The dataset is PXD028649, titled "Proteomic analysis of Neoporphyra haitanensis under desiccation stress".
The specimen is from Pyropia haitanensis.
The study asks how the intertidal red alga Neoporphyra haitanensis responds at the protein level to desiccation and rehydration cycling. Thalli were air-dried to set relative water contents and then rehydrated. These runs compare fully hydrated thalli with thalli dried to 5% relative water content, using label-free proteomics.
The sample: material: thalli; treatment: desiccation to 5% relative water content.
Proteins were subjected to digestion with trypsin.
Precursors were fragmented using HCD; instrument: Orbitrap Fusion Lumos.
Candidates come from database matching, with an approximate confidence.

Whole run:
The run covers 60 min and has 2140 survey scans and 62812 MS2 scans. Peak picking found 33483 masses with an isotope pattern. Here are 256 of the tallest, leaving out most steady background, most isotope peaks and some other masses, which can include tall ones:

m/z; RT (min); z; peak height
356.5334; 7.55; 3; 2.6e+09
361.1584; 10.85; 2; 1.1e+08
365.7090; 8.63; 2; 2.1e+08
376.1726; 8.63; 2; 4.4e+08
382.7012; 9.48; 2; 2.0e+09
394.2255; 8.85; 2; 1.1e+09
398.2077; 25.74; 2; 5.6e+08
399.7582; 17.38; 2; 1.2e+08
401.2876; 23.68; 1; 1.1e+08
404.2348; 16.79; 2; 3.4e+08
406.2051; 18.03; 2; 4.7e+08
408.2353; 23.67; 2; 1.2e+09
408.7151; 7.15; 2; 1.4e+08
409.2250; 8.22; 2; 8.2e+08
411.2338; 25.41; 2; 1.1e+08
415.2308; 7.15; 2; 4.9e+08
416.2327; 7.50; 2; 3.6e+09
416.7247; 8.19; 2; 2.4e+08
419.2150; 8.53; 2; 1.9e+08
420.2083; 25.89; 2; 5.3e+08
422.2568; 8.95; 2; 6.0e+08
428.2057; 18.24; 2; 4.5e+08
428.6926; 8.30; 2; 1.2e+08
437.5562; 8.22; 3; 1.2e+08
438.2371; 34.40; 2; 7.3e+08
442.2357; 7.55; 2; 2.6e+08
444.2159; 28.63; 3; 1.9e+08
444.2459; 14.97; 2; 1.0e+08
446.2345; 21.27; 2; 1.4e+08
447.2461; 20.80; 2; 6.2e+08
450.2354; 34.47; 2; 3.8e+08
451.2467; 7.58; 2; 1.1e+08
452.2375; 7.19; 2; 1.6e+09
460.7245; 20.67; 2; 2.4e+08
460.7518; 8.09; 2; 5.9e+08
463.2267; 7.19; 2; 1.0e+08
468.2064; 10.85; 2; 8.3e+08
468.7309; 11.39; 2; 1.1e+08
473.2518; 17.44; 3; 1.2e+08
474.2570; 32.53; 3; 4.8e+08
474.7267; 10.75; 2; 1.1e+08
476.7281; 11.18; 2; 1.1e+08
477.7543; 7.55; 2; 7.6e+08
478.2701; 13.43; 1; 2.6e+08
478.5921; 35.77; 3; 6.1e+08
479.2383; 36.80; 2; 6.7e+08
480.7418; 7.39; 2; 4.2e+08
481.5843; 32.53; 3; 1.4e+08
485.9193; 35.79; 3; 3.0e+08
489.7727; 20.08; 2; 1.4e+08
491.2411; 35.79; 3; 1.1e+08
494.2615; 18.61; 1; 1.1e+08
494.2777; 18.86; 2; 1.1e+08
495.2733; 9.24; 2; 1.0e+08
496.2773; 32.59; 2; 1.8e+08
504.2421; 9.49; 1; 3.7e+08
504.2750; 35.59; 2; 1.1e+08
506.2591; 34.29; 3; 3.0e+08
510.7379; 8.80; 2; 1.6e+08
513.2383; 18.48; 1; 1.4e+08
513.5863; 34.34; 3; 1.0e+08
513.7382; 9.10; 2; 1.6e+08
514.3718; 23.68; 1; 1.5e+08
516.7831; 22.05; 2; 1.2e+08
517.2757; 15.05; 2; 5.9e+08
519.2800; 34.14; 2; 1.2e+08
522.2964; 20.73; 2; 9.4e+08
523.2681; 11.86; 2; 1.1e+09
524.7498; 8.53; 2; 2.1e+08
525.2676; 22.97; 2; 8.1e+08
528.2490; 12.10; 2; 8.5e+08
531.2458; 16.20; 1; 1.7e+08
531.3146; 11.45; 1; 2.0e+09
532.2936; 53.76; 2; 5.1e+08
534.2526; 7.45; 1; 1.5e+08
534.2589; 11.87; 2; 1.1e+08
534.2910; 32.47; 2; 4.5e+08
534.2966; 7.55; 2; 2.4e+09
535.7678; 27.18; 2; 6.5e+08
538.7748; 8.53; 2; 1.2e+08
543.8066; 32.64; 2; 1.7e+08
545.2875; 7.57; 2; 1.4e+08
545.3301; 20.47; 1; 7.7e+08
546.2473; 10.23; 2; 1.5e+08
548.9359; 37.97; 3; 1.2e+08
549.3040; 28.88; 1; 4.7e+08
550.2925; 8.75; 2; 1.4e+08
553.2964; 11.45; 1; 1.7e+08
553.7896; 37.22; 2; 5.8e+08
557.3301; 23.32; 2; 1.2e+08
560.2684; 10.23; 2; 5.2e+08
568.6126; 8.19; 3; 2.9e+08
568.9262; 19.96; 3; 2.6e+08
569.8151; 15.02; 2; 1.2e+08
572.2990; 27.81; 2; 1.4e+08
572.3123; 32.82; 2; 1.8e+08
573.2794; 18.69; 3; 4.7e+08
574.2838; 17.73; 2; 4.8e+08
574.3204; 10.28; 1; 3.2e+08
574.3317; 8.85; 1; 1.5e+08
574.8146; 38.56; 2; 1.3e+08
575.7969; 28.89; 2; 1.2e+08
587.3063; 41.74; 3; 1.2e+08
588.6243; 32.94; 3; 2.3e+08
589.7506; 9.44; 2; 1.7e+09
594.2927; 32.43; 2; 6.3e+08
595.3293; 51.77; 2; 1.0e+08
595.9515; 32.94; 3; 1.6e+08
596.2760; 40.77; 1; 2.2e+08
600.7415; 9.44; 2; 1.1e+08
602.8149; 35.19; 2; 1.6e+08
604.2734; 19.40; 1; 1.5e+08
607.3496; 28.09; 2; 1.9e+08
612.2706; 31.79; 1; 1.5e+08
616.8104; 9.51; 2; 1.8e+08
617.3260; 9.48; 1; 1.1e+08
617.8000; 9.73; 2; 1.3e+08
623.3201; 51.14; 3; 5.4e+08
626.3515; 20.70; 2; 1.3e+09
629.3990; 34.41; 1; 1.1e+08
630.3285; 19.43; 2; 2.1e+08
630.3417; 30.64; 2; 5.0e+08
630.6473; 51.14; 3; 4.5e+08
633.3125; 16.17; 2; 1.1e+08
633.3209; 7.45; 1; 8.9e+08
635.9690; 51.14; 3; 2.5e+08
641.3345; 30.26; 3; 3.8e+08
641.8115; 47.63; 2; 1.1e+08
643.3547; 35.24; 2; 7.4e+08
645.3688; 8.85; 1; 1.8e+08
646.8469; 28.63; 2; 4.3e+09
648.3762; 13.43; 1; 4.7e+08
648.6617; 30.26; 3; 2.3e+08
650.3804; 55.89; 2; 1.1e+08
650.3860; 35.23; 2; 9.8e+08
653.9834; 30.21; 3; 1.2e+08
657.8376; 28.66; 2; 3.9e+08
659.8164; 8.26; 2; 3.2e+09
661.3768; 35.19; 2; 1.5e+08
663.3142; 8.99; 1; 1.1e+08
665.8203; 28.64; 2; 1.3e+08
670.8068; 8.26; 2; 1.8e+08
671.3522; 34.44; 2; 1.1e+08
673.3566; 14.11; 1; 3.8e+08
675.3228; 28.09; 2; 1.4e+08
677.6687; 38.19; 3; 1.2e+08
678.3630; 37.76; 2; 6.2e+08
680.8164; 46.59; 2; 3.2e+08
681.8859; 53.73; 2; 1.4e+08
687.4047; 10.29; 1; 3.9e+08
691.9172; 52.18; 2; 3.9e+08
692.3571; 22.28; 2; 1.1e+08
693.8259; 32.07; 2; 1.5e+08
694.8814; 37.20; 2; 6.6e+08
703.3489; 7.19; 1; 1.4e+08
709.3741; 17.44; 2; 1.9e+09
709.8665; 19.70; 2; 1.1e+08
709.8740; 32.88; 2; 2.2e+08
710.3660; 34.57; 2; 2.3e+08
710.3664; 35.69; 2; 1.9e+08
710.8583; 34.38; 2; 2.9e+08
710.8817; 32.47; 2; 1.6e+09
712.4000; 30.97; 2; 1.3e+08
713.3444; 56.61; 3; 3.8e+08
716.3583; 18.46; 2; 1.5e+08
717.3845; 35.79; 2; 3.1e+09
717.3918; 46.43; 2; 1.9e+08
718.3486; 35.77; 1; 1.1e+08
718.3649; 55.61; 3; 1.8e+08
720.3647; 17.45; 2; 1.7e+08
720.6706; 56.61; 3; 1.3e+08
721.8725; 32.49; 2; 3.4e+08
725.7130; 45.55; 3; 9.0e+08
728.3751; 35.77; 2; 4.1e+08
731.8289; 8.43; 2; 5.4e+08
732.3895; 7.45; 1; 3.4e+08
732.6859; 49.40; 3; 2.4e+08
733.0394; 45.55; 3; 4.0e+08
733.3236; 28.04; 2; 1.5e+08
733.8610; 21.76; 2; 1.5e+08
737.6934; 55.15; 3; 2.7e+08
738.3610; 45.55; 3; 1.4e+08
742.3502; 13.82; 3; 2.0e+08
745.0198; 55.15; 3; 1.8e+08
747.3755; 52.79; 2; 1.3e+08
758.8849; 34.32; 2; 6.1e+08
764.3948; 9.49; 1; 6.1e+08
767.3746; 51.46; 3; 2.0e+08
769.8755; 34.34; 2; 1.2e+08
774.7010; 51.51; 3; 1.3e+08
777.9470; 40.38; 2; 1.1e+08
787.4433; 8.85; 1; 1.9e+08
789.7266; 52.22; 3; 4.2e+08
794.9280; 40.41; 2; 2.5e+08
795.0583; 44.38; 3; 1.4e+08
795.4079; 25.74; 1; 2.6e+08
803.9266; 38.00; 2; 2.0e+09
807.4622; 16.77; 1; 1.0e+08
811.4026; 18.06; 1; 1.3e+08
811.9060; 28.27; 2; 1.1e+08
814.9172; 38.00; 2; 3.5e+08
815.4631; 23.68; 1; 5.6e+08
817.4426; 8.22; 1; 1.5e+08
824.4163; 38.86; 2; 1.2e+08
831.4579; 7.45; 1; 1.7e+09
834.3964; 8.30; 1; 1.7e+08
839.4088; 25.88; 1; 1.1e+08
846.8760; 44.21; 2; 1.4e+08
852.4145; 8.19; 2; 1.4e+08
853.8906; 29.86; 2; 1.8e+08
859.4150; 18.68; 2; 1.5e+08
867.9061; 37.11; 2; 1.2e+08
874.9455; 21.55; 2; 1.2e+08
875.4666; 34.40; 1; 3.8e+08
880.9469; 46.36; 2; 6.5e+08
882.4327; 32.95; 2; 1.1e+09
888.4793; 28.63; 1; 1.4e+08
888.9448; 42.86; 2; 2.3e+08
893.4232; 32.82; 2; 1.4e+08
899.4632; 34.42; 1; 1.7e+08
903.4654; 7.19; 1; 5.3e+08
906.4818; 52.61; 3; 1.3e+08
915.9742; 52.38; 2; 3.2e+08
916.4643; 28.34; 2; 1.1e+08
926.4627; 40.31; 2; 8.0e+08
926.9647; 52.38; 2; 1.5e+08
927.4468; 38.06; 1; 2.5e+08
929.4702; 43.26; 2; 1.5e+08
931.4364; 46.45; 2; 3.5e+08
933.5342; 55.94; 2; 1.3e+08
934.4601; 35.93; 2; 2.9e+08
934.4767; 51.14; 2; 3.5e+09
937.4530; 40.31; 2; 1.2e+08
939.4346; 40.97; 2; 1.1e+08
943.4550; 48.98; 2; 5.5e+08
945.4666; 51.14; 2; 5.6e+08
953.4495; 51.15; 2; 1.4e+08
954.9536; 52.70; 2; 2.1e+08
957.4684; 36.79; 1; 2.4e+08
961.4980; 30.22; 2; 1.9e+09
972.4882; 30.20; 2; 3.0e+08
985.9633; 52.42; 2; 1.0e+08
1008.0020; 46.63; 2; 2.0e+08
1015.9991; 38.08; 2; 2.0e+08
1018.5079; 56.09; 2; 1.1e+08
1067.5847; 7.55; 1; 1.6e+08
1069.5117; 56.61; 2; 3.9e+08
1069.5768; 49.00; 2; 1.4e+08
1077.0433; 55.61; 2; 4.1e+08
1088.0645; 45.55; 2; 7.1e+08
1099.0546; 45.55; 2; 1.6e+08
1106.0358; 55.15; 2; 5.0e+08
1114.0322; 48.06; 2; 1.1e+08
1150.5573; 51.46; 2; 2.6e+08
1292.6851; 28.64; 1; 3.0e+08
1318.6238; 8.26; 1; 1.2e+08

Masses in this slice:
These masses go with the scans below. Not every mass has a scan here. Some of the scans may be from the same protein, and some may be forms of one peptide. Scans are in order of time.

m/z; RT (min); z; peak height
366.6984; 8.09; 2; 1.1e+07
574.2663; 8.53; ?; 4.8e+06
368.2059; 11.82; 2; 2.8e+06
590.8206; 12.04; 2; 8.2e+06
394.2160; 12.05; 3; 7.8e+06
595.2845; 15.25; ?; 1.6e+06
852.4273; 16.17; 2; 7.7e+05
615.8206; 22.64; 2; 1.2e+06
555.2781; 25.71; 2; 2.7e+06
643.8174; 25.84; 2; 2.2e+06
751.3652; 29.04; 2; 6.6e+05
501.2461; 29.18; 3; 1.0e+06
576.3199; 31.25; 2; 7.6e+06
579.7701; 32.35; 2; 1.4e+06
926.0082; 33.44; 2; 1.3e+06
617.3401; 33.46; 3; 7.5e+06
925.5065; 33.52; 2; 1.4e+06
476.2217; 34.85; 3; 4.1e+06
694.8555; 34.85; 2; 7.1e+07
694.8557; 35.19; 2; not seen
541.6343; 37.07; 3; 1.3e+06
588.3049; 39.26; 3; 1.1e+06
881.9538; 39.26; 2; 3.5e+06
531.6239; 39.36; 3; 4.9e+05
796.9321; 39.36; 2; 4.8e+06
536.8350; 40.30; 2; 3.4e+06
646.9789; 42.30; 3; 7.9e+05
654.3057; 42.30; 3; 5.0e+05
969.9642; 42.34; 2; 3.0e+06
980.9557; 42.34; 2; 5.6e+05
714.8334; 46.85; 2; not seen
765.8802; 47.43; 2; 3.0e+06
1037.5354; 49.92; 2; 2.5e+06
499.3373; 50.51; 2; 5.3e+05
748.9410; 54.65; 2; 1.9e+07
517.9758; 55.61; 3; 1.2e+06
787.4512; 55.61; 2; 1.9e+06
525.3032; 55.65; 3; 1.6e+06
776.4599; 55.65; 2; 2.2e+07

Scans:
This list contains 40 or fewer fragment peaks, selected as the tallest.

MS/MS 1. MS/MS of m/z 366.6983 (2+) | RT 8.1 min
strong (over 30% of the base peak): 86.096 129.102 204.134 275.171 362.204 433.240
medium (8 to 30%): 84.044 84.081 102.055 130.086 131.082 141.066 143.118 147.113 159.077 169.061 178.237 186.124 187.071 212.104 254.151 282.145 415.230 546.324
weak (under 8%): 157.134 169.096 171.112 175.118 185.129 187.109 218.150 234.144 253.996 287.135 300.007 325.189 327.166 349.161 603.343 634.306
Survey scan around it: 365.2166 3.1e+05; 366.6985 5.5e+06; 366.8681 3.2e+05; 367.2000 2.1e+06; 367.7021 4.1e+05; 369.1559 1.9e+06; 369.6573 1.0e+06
Hits:
1. EGLASAGK [0.99]
Protein: Uncharacterized protein (I4F81_007853, A0ACC3C546, Pyropia yezoensis)
Annotation:
84.04	immonium E-18
84.08	immonium K-17
86.10	immonium L/I
102.06	a1
129.10	y1-18
130.09	y1-17
143.12	internal GL-28
147.11	y1
157.13	internal LA-28
159.08	a2
169.06	b2-18
171.11	internal GL
185.13	internal LA
186.12	y2-18
187.07	b2
187.11	y2-17
204.13	y2
275.17	y3
282.15	b3-18
287.14	internal ASAG
362.20	y4
415.23	y5-18
433.24	y5
546.32	y6
603.34	y7

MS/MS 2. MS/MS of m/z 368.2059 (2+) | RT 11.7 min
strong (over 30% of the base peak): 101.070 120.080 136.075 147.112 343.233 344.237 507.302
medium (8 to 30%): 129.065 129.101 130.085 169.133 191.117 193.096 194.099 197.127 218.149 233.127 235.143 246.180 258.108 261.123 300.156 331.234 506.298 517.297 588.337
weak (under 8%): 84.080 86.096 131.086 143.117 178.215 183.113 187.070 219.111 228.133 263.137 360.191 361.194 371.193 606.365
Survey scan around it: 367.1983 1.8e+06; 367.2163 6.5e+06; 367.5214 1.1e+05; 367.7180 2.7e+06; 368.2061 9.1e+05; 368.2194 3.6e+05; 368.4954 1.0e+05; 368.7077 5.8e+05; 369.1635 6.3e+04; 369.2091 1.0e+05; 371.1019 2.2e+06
Hits:
1. FAGEIAK [0.80]
Protein: Uncharacterized protein (I4F81_010688, A0ACC3CE19, Pyropia yezoensis), if the peptide is right
Annotation:
84.08	immonium K-17
86.10	immonium L/I
120.08	immonium F
129.10	y1-18
130.09	y1-17
147.11	y1
191.12	a2
218.15	y2
219.11	b2
258.11	internal AGE
300.16	internal GEI
331.23	y3
371.19	internal AGEI
517.30	y5
588.34	y6

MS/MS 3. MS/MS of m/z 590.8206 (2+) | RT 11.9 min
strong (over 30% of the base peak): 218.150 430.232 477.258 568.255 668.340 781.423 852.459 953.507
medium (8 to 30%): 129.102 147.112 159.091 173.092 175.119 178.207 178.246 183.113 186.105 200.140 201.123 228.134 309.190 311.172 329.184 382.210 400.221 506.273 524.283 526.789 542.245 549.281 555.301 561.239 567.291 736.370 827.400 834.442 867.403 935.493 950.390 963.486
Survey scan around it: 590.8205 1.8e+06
Hits:
1. AGVTALTHPDAK [0.99]
Protein: Uncharacterized protein (I4F81_008494, A0ACC3C7D0, Pyropia yezoensis)
Annotation:
129.10	y1-18
147.11	y1
173.09	internal TA
200.14	a3
201.12	y2-17
218.15	y2
228.13	b3
311.17	b4-18
329.18	b4
382.21	b5-18
400.22	b5
430.23	y4
477.26	y9^2+
526.79	y10^2+
549.28	y5-18
555.30	y11^2+
567.29	y5
668.34	y6
781.42	y7
834.44	y8-18
852.46	y8
935.49	y9-18
953.51	y9
963.49	b10

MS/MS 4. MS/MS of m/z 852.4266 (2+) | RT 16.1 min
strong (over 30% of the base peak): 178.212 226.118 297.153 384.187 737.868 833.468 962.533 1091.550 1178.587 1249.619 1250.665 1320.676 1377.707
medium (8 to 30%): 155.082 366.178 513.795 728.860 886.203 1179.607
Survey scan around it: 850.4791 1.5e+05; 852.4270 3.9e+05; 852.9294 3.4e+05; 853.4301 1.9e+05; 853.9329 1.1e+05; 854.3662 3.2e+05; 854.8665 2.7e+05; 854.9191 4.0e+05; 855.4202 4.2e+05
Hits:
1. AASPGAASEEATTAQTLK [0.90]
Protein: Uncharacterized protein (I4F81_012139, A0ACC3CHL9, Pyropia yezoensis)
Annotation:
155.08	internal PG
226.12	internal PGA
297.15	internal PGAA
366.18	b5-18
384.19	b5
728.86	y15-18^2+
737.87	y15^2+
833.47	y8
962.53	y9
1091.55	y10
1178.59	y11
1249.62	y12
1320.68	y13
1377.71	y14

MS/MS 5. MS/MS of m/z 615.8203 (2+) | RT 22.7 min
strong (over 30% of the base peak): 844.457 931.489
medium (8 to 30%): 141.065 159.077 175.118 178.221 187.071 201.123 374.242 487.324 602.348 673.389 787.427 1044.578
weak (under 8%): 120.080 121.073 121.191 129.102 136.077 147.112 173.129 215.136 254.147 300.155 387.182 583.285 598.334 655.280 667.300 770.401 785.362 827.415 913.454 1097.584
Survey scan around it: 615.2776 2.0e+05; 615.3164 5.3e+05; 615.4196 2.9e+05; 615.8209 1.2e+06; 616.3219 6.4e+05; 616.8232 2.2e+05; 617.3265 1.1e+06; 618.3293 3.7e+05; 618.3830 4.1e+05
Hits:
1. GEISGNADLNLK [0.99]
Protein: Large ribosomal subunit protein uL4c (rpl4, M9PS11, Pyropia haitanensis)
Annotation:
129.10	y1-18
147.11	y1
159.08	a2
173.13	internal IS-28
187.07	b2
201.12	internal IS
300.16	b3
374.24	y3
387.18	b4
487.32	y4
602.35	y5
673.39	y6
770.40	y7-17
787.43	y7
827.42	y8-17
844.46	y8
931.49	y9
1044.58	y10

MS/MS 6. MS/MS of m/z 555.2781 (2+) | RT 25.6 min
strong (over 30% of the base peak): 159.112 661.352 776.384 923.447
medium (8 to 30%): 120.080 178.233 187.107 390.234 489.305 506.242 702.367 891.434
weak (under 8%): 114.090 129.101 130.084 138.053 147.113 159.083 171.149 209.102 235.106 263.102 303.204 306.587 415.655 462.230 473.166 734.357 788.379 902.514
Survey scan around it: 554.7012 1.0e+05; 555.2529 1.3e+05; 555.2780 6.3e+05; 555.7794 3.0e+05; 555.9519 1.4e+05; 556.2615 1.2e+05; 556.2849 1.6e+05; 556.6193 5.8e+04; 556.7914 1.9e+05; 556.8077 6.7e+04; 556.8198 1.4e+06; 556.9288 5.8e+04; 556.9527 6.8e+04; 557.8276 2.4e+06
Hits:
1. SVFDGDVSGVK [0.99]
Protein: Uncharacterized protein (I4F81_010688, A0ACC3CE19, Pyropia yezoensis)
Annotation:
120.08	immonium F
129.10	y1-18
130.08	y1-17
147.11	y1
159.11	a2
187.11	b2
235.11	internal FD-28
263.10	internal FD
303.20	y3
390.23	y4
462.23	y9^2+
489.31	y5
661.35	y7
776.38	y8
923.45	y9

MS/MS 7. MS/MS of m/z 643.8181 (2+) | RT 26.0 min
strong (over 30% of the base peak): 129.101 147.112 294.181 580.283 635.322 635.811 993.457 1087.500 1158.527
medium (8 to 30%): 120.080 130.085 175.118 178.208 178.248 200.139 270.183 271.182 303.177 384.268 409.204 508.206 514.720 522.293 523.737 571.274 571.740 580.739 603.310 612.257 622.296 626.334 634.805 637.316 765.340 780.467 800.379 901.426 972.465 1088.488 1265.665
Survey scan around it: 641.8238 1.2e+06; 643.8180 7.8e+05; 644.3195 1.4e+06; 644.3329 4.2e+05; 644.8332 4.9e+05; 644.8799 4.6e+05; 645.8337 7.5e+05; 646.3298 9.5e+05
Hits:
1. KADATYDLDFK [0.99]
Protein: Uncharacterized protein (I4F81_006518, A0ACC3C1X4, Pyropia yezoensis)
Annotation:
120.08	immonium F
129.10	y1-18
130.09	y1-17
147.11	y1
200.14	b2
294.18	y2
409.20	y3
522.29	y4
634.81	precursor-18^2+
637.32	y5
765.34	b7
800.38	y6
901.43	y7
972.47	y8
993.46	b9
1087.50	y9
1158.53	y10

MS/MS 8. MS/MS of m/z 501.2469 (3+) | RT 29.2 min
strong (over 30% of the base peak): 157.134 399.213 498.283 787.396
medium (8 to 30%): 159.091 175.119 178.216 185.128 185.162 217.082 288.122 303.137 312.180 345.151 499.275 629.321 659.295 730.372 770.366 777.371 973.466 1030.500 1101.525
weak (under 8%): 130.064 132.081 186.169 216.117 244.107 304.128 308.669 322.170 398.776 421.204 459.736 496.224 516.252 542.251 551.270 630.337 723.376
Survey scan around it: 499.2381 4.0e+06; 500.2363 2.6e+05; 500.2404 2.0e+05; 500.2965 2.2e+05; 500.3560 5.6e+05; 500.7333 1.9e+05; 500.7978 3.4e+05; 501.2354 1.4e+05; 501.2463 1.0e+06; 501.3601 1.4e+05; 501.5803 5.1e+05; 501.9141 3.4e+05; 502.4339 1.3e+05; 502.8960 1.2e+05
Hits:
1. LATDAGWGTMVSHR [0.99]
Protein: Uncharacterized protein (I4F81_006518, A0ACC3C1X4, Pyropia yezoensis)
Annotation:
157.13	a2
159.09	immonium W
175.12	y1
185.13	b2
217.08	internal TD
288.12	internal ATD
312.18	y2
399.21	y3
498.28	y4
542.25	y10-18^2+
551.27	y10^2+
629.32	y5
659.30	y12^2+
730.37	y6
770.37	y7-17
787.40	y7
973.47	y8
1030.50	y9
1101.53	y10

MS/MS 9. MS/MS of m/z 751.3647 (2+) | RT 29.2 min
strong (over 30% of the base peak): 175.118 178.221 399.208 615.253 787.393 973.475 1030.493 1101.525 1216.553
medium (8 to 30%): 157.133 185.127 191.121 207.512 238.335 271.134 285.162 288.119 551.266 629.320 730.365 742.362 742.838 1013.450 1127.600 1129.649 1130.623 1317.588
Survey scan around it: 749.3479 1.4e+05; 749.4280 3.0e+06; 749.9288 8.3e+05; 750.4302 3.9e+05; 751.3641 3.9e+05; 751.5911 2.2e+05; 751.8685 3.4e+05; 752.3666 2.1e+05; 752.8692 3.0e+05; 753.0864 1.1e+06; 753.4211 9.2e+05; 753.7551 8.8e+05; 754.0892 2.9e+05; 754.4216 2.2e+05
The same neutral mass as scan 8, at another charge and at about the same time. Recurring here: that scan's y3, y5, y6, y7, y8, y9, y10 and y10^2+.
Hits:
1. LATDAGWGTMVSHR [0.99]
Protein: Uncharacterized protein (I4F81_006518, A0ACC3C1X4, Pyropia yezoensis)
Annotation:
157.13	a2
175.12	y1
185.13	b2
288.12	internal ATD
399.21	y3
551.27	y10^2+
629.32	y5
730.37	y6
742.36	precursor-18^2+
742.84	precursor-17^2+
787.39	y7
973.48	y8
1013.45	y9-17
1030.49	y9
1101.53	y10
1216.55	y11
1317.59	y12

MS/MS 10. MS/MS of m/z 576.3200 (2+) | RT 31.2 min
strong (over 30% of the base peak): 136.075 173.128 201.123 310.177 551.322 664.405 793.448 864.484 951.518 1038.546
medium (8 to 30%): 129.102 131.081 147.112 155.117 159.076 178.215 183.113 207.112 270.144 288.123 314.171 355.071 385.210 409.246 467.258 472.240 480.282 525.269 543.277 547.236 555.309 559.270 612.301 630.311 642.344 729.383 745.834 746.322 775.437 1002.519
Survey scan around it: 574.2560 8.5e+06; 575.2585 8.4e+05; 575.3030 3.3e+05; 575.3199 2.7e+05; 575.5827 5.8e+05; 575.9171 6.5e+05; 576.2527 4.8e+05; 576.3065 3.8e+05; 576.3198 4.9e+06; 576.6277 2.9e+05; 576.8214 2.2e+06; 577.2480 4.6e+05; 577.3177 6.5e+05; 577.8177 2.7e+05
Hits:
1. LSSAELAAVYK [0.99]
Protein: Uncharacterized protein (I4F81_006518, A0ACC3C1X4, Pyropia yezoensis)
Annotation:
129.10	y1-18
131.08	internal SA-28
136.08	immonium Y
147.11	y1
159.08	internal SA
173.13	a2
183.11	b2-18
201.12	b2
270.14	b3-18
310.18	y2
314.17	internal AEL
385.21	internal AELA
409.25	y3
467.26	y9-18^2+
480.28	y4
551.32	y5
664.41	y6
775.44	y7-18
793.45	y7
864.48	y8
951.52	y9
1038.55	y10

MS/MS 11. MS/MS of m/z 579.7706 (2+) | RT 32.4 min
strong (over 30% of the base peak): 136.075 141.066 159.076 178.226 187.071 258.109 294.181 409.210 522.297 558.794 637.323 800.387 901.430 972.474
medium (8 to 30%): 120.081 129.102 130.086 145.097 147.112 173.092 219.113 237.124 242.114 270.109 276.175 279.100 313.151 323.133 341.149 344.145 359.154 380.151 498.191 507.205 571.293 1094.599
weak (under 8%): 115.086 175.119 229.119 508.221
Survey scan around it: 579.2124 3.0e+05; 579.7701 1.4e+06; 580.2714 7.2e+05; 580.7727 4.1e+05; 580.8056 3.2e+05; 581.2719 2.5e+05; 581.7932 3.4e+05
Relative to scan 7, this peptide measures about 128.10 Da lighter. Shared peaks include scan 7's y1, y2, y3, y4, y5, y6, y7 and y8.
Hits:
1. ADATYDLDFK [0.99]
Protein: Uncharacterized protein (I4F81_006518, A0ACC3C1X4, Pyropia yezoensis)
Annotation:
120.08	immonium F
129.10	y1-18
130.09	y1-17
136.08	immonium Y
145.10	internal AT-28
147.11	y1
159.08	a2
173.09	internal AT
187.07	b2
229.12	internal DL
258.11	b3
279.10	internal YD
294.18	y2
341.15	b4-18
344.15	internal DLD
359.15	b4
409.21	y3
522.30	y4
637.32	y5
800.39	y6
901.43	y7
972.47	y8

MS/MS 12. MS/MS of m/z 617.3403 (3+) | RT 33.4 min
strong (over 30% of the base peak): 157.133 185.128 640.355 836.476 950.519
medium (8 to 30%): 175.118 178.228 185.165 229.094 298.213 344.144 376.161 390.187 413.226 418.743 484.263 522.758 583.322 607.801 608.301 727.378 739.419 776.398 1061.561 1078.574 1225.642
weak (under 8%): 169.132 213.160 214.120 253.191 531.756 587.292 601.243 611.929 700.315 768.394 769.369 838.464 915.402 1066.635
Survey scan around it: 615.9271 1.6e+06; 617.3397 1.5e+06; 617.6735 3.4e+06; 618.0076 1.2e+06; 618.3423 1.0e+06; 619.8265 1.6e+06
Hits:
1. AIIVNNFQNPVGVAHTR [0.99]
Protein: Uncharacterized protein (I4F81_008494, A0ACC3C7D0, Pyropia yezoensis)
Annotation:
157.13	a2
175.12	y1
185.13	b2
185.17	internal IV-28
213.16	internal IV
214.12	internal VN
229.09	internal NN
298.21	b3
376.16	internal NNF
413.23	y3
418.74	y8^2+
484.26	y4
583.32	y5
640.36	y6
727.38	y13^2+
739.42	y7
768.39	y14-17^2+
836.48	y8
838.46	b16^2+
950.52	y9
1061.56	y10-17
1078.57	y10
1225.64	y11

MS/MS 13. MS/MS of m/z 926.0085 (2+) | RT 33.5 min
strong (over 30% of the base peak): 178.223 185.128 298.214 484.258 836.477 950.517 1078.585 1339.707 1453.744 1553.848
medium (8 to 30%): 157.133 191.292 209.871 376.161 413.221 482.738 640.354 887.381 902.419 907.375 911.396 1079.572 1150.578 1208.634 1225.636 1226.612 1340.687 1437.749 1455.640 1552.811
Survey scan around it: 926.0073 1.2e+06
Hits:
1. AIIVNNFQNPVGVAHTR as its M+1 isotope [0.99]
Protein: Uncharacterized protein (I4F81_008494, A0ACC3C7D0, Pyropia yezoensis)
Annotation:
157.13	a2
185.13	b2
298.21	b3
376.16	internal NNF
413.22	y3
484.26	y4
640.35	y6
836.48	y8
950.52	y9
1078.59	y10
1208.63	y11-17
1225.64	y11
1339.71	y12
1453.74	y13
1552.81	y14

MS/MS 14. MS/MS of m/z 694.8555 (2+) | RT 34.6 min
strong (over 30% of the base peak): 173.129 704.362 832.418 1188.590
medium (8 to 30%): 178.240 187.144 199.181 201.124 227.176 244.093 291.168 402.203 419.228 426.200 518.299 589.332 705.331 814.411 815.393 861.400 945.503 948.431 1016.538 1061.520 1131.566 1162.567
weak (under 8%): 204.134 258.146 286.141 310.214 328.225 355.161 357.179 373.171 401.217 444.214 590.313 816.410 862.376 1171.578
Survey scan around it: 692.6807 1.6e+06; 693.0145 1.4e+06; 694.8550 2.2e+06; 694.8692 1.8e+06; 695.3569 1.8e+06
Hits:
1. SIGDALQDAVQSGK [0.99]
Protein: Uncharacterized protein (I4F81_007853, A0ACC3C546, Pyropia yezoensis)
Annotation:
173.13	a2
201.12	b2
204.13	y2
244.09	internal QD
258.15	b3
286.14	internal IGD
291.17	y3
355.16	b4-18
357.18	internal LQD
373.17	b4
401.22	y4-18
402.20	y4-17
419.23	y4
426.20	b5-18
444.21	b5
518.30	y5
589.33	y6
704.36	y7
814.41	y8-18
815.39	y8-17
832.42	y8
945.50	y9
1016.54	y10
1131.57	y11
1188.59	y12

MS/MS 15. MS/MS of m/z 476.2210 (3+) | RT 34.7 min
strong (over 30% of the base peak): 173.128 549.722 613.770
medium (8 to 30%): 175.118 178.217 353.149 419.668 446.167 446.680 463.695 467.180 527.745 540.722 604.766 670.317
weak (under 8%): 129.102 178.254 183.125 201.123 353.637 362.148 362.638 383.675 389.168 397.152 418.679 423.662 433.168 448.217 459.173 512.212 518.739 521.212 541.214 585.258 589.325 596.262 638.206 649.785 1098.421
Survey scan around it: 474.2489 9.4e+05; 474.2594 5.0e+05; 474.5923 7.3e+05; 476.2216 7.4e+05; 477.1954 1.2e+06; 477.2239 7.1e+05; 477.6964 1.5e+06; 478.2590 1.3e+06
Hits: unknown

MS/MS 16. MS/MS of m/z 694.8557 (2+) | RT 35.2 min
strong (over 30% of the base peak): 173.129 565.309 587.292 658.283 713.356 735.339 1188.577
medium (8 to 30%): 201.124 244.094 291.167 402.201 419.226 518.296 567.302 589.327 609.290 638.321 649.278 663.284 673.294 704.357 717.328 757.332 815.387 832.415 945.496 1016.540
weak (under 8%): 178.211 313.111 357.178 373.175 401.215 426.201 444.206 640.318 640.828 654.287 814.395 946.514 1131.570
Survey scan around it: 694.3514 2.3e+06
The same precursor as scan 14. The peaks in common include scan 14's y5, y6, y7, y8, y9, y10, y11 and y12.
Hits:
1. SIGDALQDAVQSGK [0.99]
Protein: Uncharacterized protein (I4F81_007853, A0ACC3C546, Pyropia yezoensis)
Annotation:
173.13	a2
201.12	b2
244.09	internal GDA
291.17	y3
357.18	internal LQD
373.18	b4
401.22	y4-18
402.20	y4-17
419.23	y4
426.20	b5-18
444.21	b5
518.30	y5
589.33	y6
704.36	y7
814.40	y8-18
815.39	y8-17
832.42	y8
945.50	y9
1016.54	y10
1131.57	y11
1188.58	y12

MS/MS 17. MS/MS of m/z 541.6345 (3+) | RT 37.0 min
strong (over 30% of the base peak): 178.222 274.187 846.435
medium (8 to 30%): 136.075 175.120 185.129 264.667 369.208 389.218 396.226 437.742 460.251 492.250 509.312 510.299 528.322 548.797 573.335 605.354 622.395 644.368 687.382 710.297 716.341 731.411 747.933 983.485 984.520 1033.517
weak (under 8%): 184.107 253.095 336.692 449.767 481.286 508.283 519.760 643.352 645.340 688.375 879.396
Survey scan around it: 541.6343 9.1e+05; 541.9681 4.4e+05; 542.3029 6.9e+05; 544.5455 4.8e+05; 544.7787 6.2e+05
Hits:
1. QTALLLHDSALADVR [0.99]
Protein: Uncharacterized protein (I4F81_008920, A0ACC3C839, Pyropia yezoensis)
Annotation:
175.12	y1
185.13	internal AL
253.10	internal HD
274.19	y2
389.22	y3
396.23	b4-18
437.74	b8-18^2+
460.25	y4
492.25	y9^2+
509.31	b5-18
510.30	b5-17
548.80	y10^2+
573.34	y5
622.40	b6-18
644.37	y6
731.41	y7
846.44	y8
983.49	y9
1033.52	b10-17

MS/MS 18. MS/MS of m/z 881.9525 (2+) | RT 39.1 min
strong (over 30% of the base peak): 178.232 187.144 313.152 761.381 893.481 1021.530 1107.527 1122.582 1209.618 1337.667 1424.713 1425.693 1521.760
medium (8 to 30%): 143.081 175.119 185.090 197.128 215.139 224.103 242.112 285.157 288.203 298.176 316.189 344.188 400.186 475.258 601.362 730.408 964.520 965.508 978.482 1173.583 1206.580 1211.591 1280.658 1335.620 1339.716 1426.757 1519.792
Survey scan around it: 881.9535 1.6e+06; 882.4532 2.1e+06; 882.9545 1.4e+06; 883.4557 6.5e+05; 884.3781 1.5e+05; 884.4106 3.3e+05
Hits:
1. AAVPSGASTGAYEALELR [0.99]
Protein: Uncharacterized protein (I4F81_006518, A0ACC3C1X4, Pyropia yezoensis)
Annotation:
143.08	b2
175.12	y1
197.13	internal VP
224.10	internal PSG-18
242.11	internal PSG
288.20	y2
313.15	internal PSGA
400.19	internal PSGAS
601.36	y5
730.41	y6
761.38	y15^2+
893.48	y7
964.52	y8
1021.53	y9
1122.58	y10
1209.62	y11
1280.66	y12
1337.67	y13
1424.71	y14
1521.76	y15

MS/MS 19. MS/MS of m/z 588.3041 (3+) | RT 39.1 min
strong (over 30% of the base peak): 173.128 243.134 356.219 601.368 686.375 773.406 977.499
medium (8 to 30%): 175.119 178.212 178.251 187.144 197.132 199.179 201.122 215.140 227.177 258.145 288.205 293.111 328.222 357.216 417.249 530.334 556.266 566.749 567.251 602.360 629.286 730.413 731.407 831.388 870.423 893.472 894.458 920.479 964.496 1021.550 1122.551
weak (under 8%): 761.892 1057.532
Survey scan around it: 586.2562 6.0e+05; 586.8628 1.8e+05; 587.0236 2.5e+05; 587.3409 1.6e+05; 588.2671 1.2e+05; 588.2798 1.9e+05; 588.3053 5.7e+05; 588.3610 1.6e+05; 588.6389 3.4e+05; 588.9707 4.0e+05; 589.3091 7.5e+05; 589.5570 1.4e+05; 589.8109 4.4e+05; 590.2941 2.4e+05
The same neutral mass as scan 18, at another charge and at about the same time. Recurring here: that scan's y1, y2, y5, y6, y7 and y9.
Hits:
1. AAVPSGASTGAYEALELR [0.99]
Protein: Uncharacterized protein (I4F81_006518, A0ACC3C1X4, Pyropia yezoensis)
Annotation:
175.12	y1
288.21	y2
356.22	internal LEL
417.25	y3
530.33	y4
601.37	y5
730.41	y6
870.42	b11
893.47	y7
964.50	y8
1021.55	y9

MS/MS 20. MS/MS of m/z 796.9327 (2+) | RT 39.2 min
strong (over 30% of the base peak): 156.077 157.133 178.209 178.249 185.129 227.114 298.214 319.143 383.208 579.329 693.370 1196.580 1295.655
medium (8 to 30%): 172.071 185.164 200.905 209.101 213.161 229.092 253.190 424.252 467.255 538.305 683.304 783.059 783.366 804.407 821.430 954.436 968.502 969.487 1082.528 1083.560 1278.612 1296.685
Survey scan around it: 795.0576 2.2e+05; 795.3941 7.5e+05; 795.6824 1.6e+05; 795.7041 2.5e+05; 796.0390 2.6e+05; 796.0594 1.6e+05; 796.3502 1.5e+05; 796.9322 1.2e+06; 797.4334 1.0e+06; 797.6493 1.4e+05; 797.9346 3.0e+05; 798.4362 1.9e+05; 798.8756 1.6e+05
Relative to scan 12, this peptide measures about 257.15 Da lighter. The peaks in common include scan 12's b2 and b3. Shifted by that mass: scan 12's y3 to 156.08 (y1 here), y4 to 227.11 (y2 here), y6 to 383.21 (y4 here), y8 to 579.33 (y6 here), y9 to 693.37 (y7 here).
Hits:
1. AIIVNNFQNPVGVAH [0.99]
Protein: Uncharacterized protein (I4F81_008494, A0ACC3C7D0, Pyropia yezoensis)
Annotation:
156.08	y1
157.13	a2
185.13	b2
185.16	internal IV-28
213.16	internal IV
227.11	y2
229.09	internal NN
298.21	b3
383.21	y4
579.33	y6
693.37	y7
804.41	y8-17
821.43	y8
968.50	y9
1082.53	y10
1196.58	y11
1278.61	y12-17
1295.66	y12

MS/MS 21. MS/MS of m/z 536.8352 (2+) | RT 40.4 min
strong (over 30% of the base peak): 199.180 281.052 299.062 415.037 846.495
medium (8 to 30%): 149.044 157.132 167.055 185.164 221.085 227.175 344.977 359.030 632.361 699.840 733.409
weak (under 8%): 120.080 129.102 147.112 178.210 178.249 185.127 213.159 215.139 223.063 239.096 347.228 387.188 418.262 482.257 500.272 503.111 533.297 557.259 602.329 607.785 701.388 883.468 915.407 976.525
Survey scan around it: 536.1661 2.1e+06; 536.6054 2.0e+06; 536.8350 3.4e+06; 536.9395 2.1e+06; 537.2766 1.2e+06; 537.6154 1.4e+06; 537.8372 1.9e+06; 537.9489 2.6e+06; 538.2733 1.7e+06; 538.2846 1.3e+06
Hits:
1. IIITVDALSK [0.99]
Protein: Large ribosomal subunit protein uL4c (rpl4, M9PS11, Pyropia haitanensis)
Annotation:
129.10	y1-18
147.11	y1
199.18	a2
227.18	b2
347.23	y3
387.19	internal TVDA
418.26	y4
533.30	y5
632.36	y6
733.41	y7
846.50	y8

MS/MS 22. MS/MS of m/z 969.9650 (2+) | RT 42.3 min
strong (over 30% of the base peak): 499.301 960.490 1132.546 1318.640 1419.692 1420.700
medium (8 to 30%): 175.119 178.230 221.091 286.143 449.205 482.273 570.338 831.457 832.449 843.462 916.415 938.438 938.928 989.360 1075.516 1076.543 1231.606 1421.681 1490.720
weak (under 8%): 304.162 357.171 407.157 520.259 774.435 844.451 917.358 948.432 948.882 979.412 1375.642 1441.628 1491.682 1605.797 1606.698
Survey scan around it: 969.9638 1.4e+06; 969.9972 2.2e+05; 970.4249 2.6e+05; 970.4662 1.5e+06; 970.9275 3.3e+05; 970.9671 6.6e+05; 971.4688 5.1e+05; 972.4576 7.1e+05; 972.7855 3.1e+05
Hits:
1. YGLDATSVGDEGGFAPNIR [0.99]
Protein: Uncharacterized protein (I4F81_006518, A0ACC3C1X4, Pyropia yezoensis)
Annotation:
175.12	y1
221.09	b2
286.14	internal GLD
449.21	b4
482.27	y4-17
499.30	y4
570.34	y5
774.44	y7
831.46	y8
960.49	y9
1075.52	y10
1132.55	y11
1231.61	y12
1318.64	y13
1419.69	y14
1420.70	y14 iso1
1490.72	y15

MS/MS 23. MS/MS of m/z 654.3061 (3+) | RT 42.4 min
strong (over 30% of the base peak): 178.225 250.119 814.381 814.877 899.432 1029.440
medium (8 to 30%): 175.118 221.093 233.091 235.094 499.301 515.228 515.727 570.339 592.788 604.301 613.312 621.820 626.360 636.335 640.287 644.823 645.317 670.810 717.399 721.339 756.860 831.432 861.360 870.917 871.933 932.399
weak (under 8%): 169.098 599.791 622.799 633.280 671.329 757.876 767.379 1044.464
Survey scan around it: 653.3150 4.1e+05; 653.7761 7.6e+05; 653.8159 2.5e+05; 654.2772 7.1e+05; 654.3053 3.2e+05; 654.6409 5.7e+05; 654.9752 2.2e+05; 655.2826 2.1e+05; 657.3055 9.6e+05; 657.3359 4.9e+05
Compared with scan 22, this peptide measures about 21.98 Da heavier. Recurring here: that scan's b2, y1, y4 and y5.
Hits:
1. YGLDATSVGDEGGFAPNIR plus a sodium ion in place of a proton (+21.982 Da), site not determined [0.90]
Protein: Uncharacterized protein (I4F81_006518, A0ACC3C1X4, Pyropia yezoensis)
Annotation:
175.12	y1
221.09	b2
499.30	y4
570.34	y5
670.81	y13^2+
717.40	y6
721.34	y14^2+
756.86	y15^2+
814.38	y16^2+
814.88	y16^2+ iso1
831.43	y8
870.92	y17^2+
899.43	y18^2+

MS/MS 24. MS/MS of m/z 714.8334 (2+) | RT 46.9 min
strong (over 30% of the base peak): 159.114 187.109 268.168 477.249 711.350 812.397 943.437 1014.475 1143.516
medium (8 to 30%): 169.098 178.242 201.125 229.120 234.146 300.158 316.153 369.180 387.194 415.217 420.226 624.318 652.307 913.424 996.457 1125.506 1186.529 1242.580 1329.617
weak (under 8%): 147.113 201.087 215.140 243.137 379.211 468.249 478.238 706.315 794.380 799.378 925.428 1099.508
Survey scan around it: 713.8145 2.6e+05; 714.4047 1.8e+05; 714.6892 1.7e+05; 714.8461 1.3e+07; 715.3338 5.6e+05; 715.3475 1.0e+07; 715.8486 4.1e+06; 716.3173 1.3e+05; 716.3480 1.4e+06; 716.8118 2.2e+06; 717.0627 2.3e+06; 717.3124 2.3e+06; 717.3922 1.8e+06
Hits:
1. IESWNFSADGFR [0.90]
Protein: Uncharacterized protein (I4F81_005530, A0ACC3BYG9, Pyropia yezoensis)
Annotation:
215.14	a2
243.14	b2
379.21	y3
652.31	y6
706.32	precursor-17^2+
799.38	y7
913.42	y8
1099.51	y9
1186.53	y10

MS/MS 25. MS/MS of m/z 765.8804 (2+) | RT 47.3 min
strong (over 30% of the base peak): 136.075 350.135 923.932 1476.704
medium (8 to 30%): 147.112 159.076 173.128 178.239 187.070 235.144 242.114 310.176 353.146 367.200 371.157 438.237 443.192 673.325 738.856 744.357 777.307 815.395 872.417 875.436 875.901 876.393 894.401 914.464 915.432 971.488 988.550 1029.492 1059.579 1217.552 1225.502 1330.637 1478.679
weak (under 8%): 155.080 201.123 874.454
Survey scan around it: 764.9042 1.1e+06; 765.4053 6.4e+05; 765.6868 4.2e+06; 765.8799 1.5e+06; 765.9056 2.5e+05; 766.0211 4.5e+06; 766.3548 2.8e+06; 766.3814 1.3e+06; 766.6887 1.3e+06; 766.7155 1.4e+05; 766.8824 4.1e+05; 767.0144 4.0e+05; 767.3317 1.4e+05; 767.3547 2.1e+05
Hits:
1. VTLGMDVAASEFYK [0.99]
Protein: Uncharacterized protein (I4F81_006518, A0ACC3C1X4, Pyropia yezoensis)
Annotation:
136.08	immonium Y
147.11	y1
173.13	a2
201.12	b2
310.18	y2
673.33	y5
744.36	y6
815.40	y7
914.46	y8
1029.49	y9
1217.55	y11
1330.64	y12

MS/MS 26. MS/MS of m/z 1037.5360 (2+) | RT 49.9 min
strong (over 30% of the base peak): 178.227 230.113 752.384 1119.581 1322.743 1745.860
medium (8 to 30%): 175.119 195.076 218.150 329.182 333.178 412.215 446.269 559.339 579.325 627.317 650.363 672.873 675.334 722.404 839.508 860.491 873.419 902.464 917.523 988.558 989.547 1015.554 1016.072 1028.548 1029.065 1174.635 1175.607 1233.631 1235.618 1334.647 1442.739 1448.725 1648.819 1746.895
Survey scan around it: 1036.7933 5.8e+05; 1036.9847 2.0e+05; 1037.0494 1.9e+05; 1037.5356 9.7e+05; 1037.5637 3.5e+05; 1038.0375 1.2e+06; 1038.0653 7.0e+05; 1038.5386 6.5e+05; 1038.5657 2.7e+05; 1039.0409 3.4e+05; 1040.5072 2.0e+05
Hits:
1. TQVPSLNTNPNWYIIDAK [0.99]
Protein: Large ribosomal subunit protein uL13c (rpl13, M9PQP6, Pyropia haitanensis)
Annotation:
218.15	y2
230.11	b2
329.18	b3
333.18	y3
412.22	internal QVPS
446.27	y4
559.34	y5
722.40	y6
1028.55	precursor-18^2+
1119.58	y9
1233.63	y10
1334.65	b12-18
1448.73	y12
1648.82	y14
1745.86	y15

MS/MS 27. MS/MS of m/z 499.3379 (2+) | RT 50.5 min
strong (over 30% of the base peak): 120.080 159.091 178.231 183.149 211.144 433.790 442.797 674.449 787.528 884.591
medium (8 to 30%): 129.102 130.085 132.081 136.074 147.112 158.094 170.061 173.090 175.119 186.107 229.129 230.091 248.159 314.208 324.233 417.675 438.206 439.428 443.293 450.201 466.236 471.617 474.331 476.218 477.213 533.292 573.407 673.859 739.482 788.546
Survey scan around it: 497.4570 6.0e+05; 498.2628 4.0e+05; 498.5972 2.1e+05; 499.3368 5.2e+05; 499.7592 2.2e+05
Hits:
1. LPLTVLLTK [0.99]
Protein: Uncharacterized protein (I4F81_008840, A0ACC3C887, Pyropia yezoensis)
Annotation:
129.10	y1-18
130.09	y1-17
147.11	y1
183.15	a2
211.14	b2
248.16	y2
314.21	internal LTV
324.23	b3
433.79	y8-18^2+
442.80	y8^2+
474.33	y4
573.41	y5
674.45	y6
787.53	y7
884.59	y8

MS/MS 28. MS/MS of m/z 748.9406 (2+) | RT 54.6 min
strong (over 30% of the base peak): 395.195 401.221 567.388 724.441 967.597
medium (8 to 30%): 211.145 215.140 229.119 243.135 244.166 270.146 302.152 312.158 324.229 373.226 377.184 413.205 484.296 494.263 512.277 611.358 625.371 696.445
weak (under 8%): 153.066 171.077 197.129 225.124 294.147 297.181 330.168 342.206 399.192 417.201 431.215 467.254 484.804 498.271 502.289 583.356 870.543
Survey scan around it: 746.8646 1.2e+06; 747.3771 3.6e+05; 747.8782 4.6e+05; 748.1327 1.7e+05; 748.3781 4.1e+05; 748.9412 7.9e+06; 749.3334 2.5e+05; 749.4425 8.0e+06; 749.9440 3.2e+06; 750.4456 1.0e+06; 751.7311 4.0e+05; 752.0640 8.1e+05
Hits:
1. ELSTVPGFVPLIPK [0.99]
Protein: Uncharacterized protein (I4F81_008494, A0ACC3C7D0, Pyropia yezoensis)
Annotation:
197.13	internal VP
211.15	internal PL
215.14	a2
225.12	b2-18
243.14	b2
244.17	y2
302.15	internal PGF
312.16	b3-18
324.23	internal PLI
330.17	b3
401.22	internal VPGF
413.21	b4-18
431.22	b4
498.27	internal PGFVP
512.28	b5-18
567.39	y5
611.36	internal PGFVPL
870.54	y8
967.60	y9

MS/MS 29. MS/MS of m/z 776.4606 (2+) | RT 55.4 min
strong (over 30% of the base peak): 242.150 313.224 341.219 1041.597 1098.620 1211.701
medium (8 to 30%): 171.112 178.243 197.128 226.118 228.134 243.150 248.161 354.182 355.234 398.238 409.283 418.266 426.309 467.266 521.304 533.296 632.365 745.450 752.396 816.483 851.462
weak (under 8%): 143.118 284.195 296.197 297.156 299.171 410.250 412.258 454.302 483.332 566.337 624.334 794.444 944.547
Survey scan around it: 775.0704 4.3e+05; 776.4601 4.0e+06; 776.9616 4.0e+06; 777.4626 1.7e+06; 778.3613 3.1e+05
Hits:
1. LGAVLGPQAIVDAVTK [0.99]
Protein: Uncharacterized protein (I4F81_008494, A0ACC3C7D0, Pyropia yezoensis)
Annotation:
143.12	a2
171.11	b2
226.12	internal PQ
228.13	internal GAV
242.15	b3
248.16	y2
284.20	internal AVL
297.16	internal PQA
313.22	a4
341.22	b4
412.26	internal QAIV
418.27	y4
426.31	a5
454.30	b5
521.30	y10^2+
533.30	y5
624.33	internal PQAIVD
632.37	y6
745.45	y7
816.48	y8
944.55	y9
1041.60	y10
1098.62	y11
1211.70	y12

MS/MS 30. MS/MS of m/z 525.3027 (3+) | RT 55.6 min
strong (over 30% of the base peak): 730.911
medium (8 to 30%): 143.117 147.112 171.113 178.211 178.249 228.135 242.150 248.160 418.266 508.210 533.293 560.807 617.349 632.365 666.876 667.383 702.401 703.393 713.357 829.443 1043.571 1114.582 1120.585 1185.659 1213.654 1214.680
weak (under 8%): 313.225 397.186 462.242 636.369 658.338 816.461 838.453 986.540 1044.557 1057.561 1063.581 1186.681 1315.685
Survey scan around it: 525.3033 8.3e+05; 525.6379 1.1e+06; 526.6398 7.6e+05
Hits: not identified

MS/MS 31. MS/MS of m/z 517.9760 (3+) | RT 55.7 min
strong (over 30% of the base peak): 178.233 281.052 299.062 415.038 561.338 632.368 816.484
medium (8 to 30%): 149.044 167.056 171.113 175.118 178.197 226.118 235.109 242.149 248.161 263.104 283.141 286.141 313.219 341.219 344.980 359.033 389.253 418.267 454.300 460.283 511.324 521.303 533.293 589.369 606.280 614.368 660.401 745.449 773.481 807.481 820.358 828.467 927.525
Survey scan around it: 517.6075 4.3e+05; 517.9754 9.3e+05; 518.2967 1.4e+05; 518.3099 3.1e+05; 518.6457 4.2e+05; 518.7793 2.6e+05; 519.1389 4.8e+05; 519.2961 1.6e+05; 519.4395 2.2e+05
Same neutral mass as scan 29, at another charge and at about the same time. The peaks in common include scan 29's b5, y2, y4, y5, y6, y7, y8 and y10^2+.
Hits:
1. LGAVLGPQAIVDAVTK [0.99]
Protein: Uncharacterized protein (I4F81_008494, A0ACC3C7D0, Pyropia yezoensis)
Annotation:
171.11	b2
242.15	b3
248.16	y2
283.14	internal GPQ
286.14	internal VDA
341.22	b4
418.27	y4
454.30	b5
511.32	b6
521.30	y10^2+
533.29	y5
632.37	y6
745.45	y7
807.48	b9
816.48	y8
927.53	y9-17

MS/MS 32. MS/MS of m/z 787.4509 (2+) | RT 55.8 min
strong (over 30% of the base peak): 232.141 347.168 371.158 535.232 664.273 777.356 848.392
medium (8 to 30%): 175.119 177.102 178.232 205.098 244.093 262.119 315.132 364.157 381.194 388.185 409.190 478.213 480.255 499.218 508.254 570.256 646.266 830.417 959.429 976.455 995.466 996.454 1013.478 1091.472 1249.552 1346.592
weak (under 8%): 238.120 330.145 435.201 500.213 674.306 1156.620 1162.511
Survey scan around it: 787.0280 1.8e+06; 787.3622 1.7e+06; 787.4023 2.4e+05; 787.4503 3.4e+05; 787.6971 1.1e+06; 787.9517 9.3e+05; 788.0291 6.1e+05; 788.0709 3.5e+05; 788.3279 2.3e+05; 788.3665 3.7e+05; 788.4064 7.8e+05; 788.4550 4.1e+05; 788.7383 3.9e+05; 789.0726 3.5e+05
Hits:
1. LGAVLGPQAIVDAVTK + a sodium ion in place of a proton (+21.982 Da) (site open) [0.20]
2. GFSRVEIAAIRAAGR [0.10]
More than one sequence is compatible with the scan.
Protein: Uncharacterized protein (I4F81_008494, A0ACC3C7D0, Pyropia yezoensis), if the peptide is right
Annotation for the first candidate:
1156.62	b12

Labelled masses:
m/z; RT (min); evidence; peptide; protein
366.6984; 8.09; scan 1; EGLASAGK; Uncharacterized protein (A0ACC3C546)
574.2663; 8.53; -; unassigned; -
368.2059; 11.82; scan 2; FAGEIAK (uncertain); Uncharacterized protein (A0ACC3CE19), if the peptide is right
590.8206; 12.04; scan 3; AGVTALTHPDAK; Uncharacterized protein (A0ACC3C7D0)
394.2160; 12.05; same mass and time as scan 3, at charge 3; AGVTALTHPDAK; Uncharacterized protein (A0ACC3C7D0)
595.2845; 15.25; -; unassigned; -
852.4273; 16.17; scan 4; AASPGAASEEATTAQTLK; Uncharacterized protein (A0ACC3CHL9)
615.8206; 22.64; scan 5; GEISGNADLNLK; rpl4
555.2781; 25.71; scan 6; SVFDGDVSGVK; Uncharacterized protein (A0ACC3CE19)
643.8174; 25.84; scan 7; KADATYDLDFK; Uncharacterized protein (A0ACC3C1X4)
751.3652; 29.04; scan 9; LATDAGWGTMVSHR; Uncharacterized protein (A0ACC3C1X4)
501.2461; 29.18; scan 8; LATDAGWGTMVSHR; Uncharacterized protein (A0ACC3C1X4)
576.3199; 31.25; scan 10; LSSAELAAVYK; Uncharacterized protein (A0ACC3C1X4)
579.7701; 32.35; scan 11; ADATYDLDFK; Uncharacterized protein (A0ACC3C1X4)
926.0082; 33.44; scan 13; AIIVNNFQNPVGVAHTR as its M+1 isotope; Uncharacterized protein (A0ACC3C7D0)
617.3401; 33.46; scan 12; AIIVNNFQNPVGVAHTR; Uncharacterized protein (A0ACC3C7D0)
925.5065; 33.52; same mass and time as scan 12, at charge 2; AIIVNNFQNPVGVAHTR; Uncharacterized protein (A0ACC3C7D0)
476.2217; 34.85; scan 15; unassigned; -
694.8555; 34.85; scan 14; SIGDALQDAVQSGK; Uncharacterized protein (A0ACC3C546)
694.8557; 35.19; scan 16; SIGDALQDAVQSGK; Uncharacterized protein (A0ACC3C546)
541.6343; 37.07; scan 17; QTALLLHDSALADVR; Uncharacterized protein (A0ACC3C839)
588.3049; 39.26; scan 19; AAVPSGASTGAYEALELR; Uncharacterized protein (A0ACC3C1X4)
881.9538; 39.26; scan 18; AAVPSGASTGAYEALELR; Uncharacterized protein (A0ACC3C1X4)
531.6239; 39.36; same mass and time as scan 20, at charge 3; AIIVNNFQNPVGVAH; Uncharacterized protein (A0ACC3C7D0)
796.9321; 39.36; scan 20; AIIVNNFQNPVGVAH; Uncharacterized protein (A0ACC3C7D0)
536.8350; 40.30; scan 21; IIITVDALSK; rpl4
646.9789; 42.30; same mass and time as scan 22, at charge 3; YGLDATSVGDEGGFAPNIR; Uncharacterized protein (A0ACC3C1X4)
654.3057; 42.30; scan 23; YGLDATSVGDEGGFAPNIR with a sodium ion in place of a proton (+21.982 Da) (unlocalised); Uncharacterized protein (A0ACC3C1X4)
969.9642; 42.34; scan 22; YGLDATSVGDEGGFAPNIR; Uncharacterized protein (A0ACC3C1X4)
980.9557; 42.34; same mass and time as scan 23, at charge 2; YGLDATSVGDEGGFAPNIR and a sodium ion in place of a proton (+21.982 Da), position not fixed by the fragments; Uncharacterized protein (A0ACC3C1X4)
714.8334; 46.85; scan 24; IESWNFSADGFR; Uncharacterized protein (A0ACC3BYG9)
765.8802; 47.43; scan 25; VTLGMDVAASEFYK; Uncharacterized protein (A0ACC3C1X4)
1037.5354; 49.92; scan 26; TQVPSLNTNPNWYIIDAK; rpl13
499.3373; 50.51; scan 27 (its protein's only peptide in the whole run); LPLTVLLTK; Uncharacterized protein (A0ACC3C887) (rests on one peptide)
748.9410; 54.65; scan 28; ELSTVPGFVPLIPK; Uncharacterized protein (A0ACC3C7D0)
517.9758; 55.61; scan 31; LGAVLGPQAIVDAVTK; Uncharacterized protein (A0ACC3C7D0)
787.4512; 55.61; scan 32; LGAVLGPQAIVDAVTK plus a sodium ion in place of a proton (+21.982 Da), site not determined (only a guess); Uncharacterized protein (A0ACC3C7D0), if the peptide is right
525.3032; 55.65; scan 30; unassigned; -
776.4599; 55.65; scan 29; LGAVLGPQAIVDAVTK; Uncharacterized protein (A0ACC3C7D0)

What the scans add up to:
- Scans 1, 14 and 16: 2 peptides of Uncharacterized protein (I4F81_007853, A0ACC3C546, Pyropia yezoensis). These scans cover residues 126-139 and 220-227 of its 299 residues.
- Scans 3, 12, 13, 20, 28, 29 and 31: 5 peptides of Uncharacterized protein (I4F81_008494, A0ACC3C7D0, Pyropia yezoensis). These scans cover residues 184-200, 266-281, 297-308 and 328-341 of its 423 residues. Scan 32 may belong here too.
- Scans 5 and 21: 2 peptides of Large ribosomal subunit protein uL4c (rpl4, M9PS11, Pyropia haitanensis). These scans cover residues 16-27 and 198-207 of its 214 residues.
- Scans 7, 8, 9, 10, 11, 18, 19, 22, 23 and 25: 7 peptides of Uncharacterized protein (I4F81_006518, A0ACC3C1X4, Pyropia yezoensis). These scans cover residues 47-64, 215-233, 255-279, 287-297 and 377-390 of its 451 residues.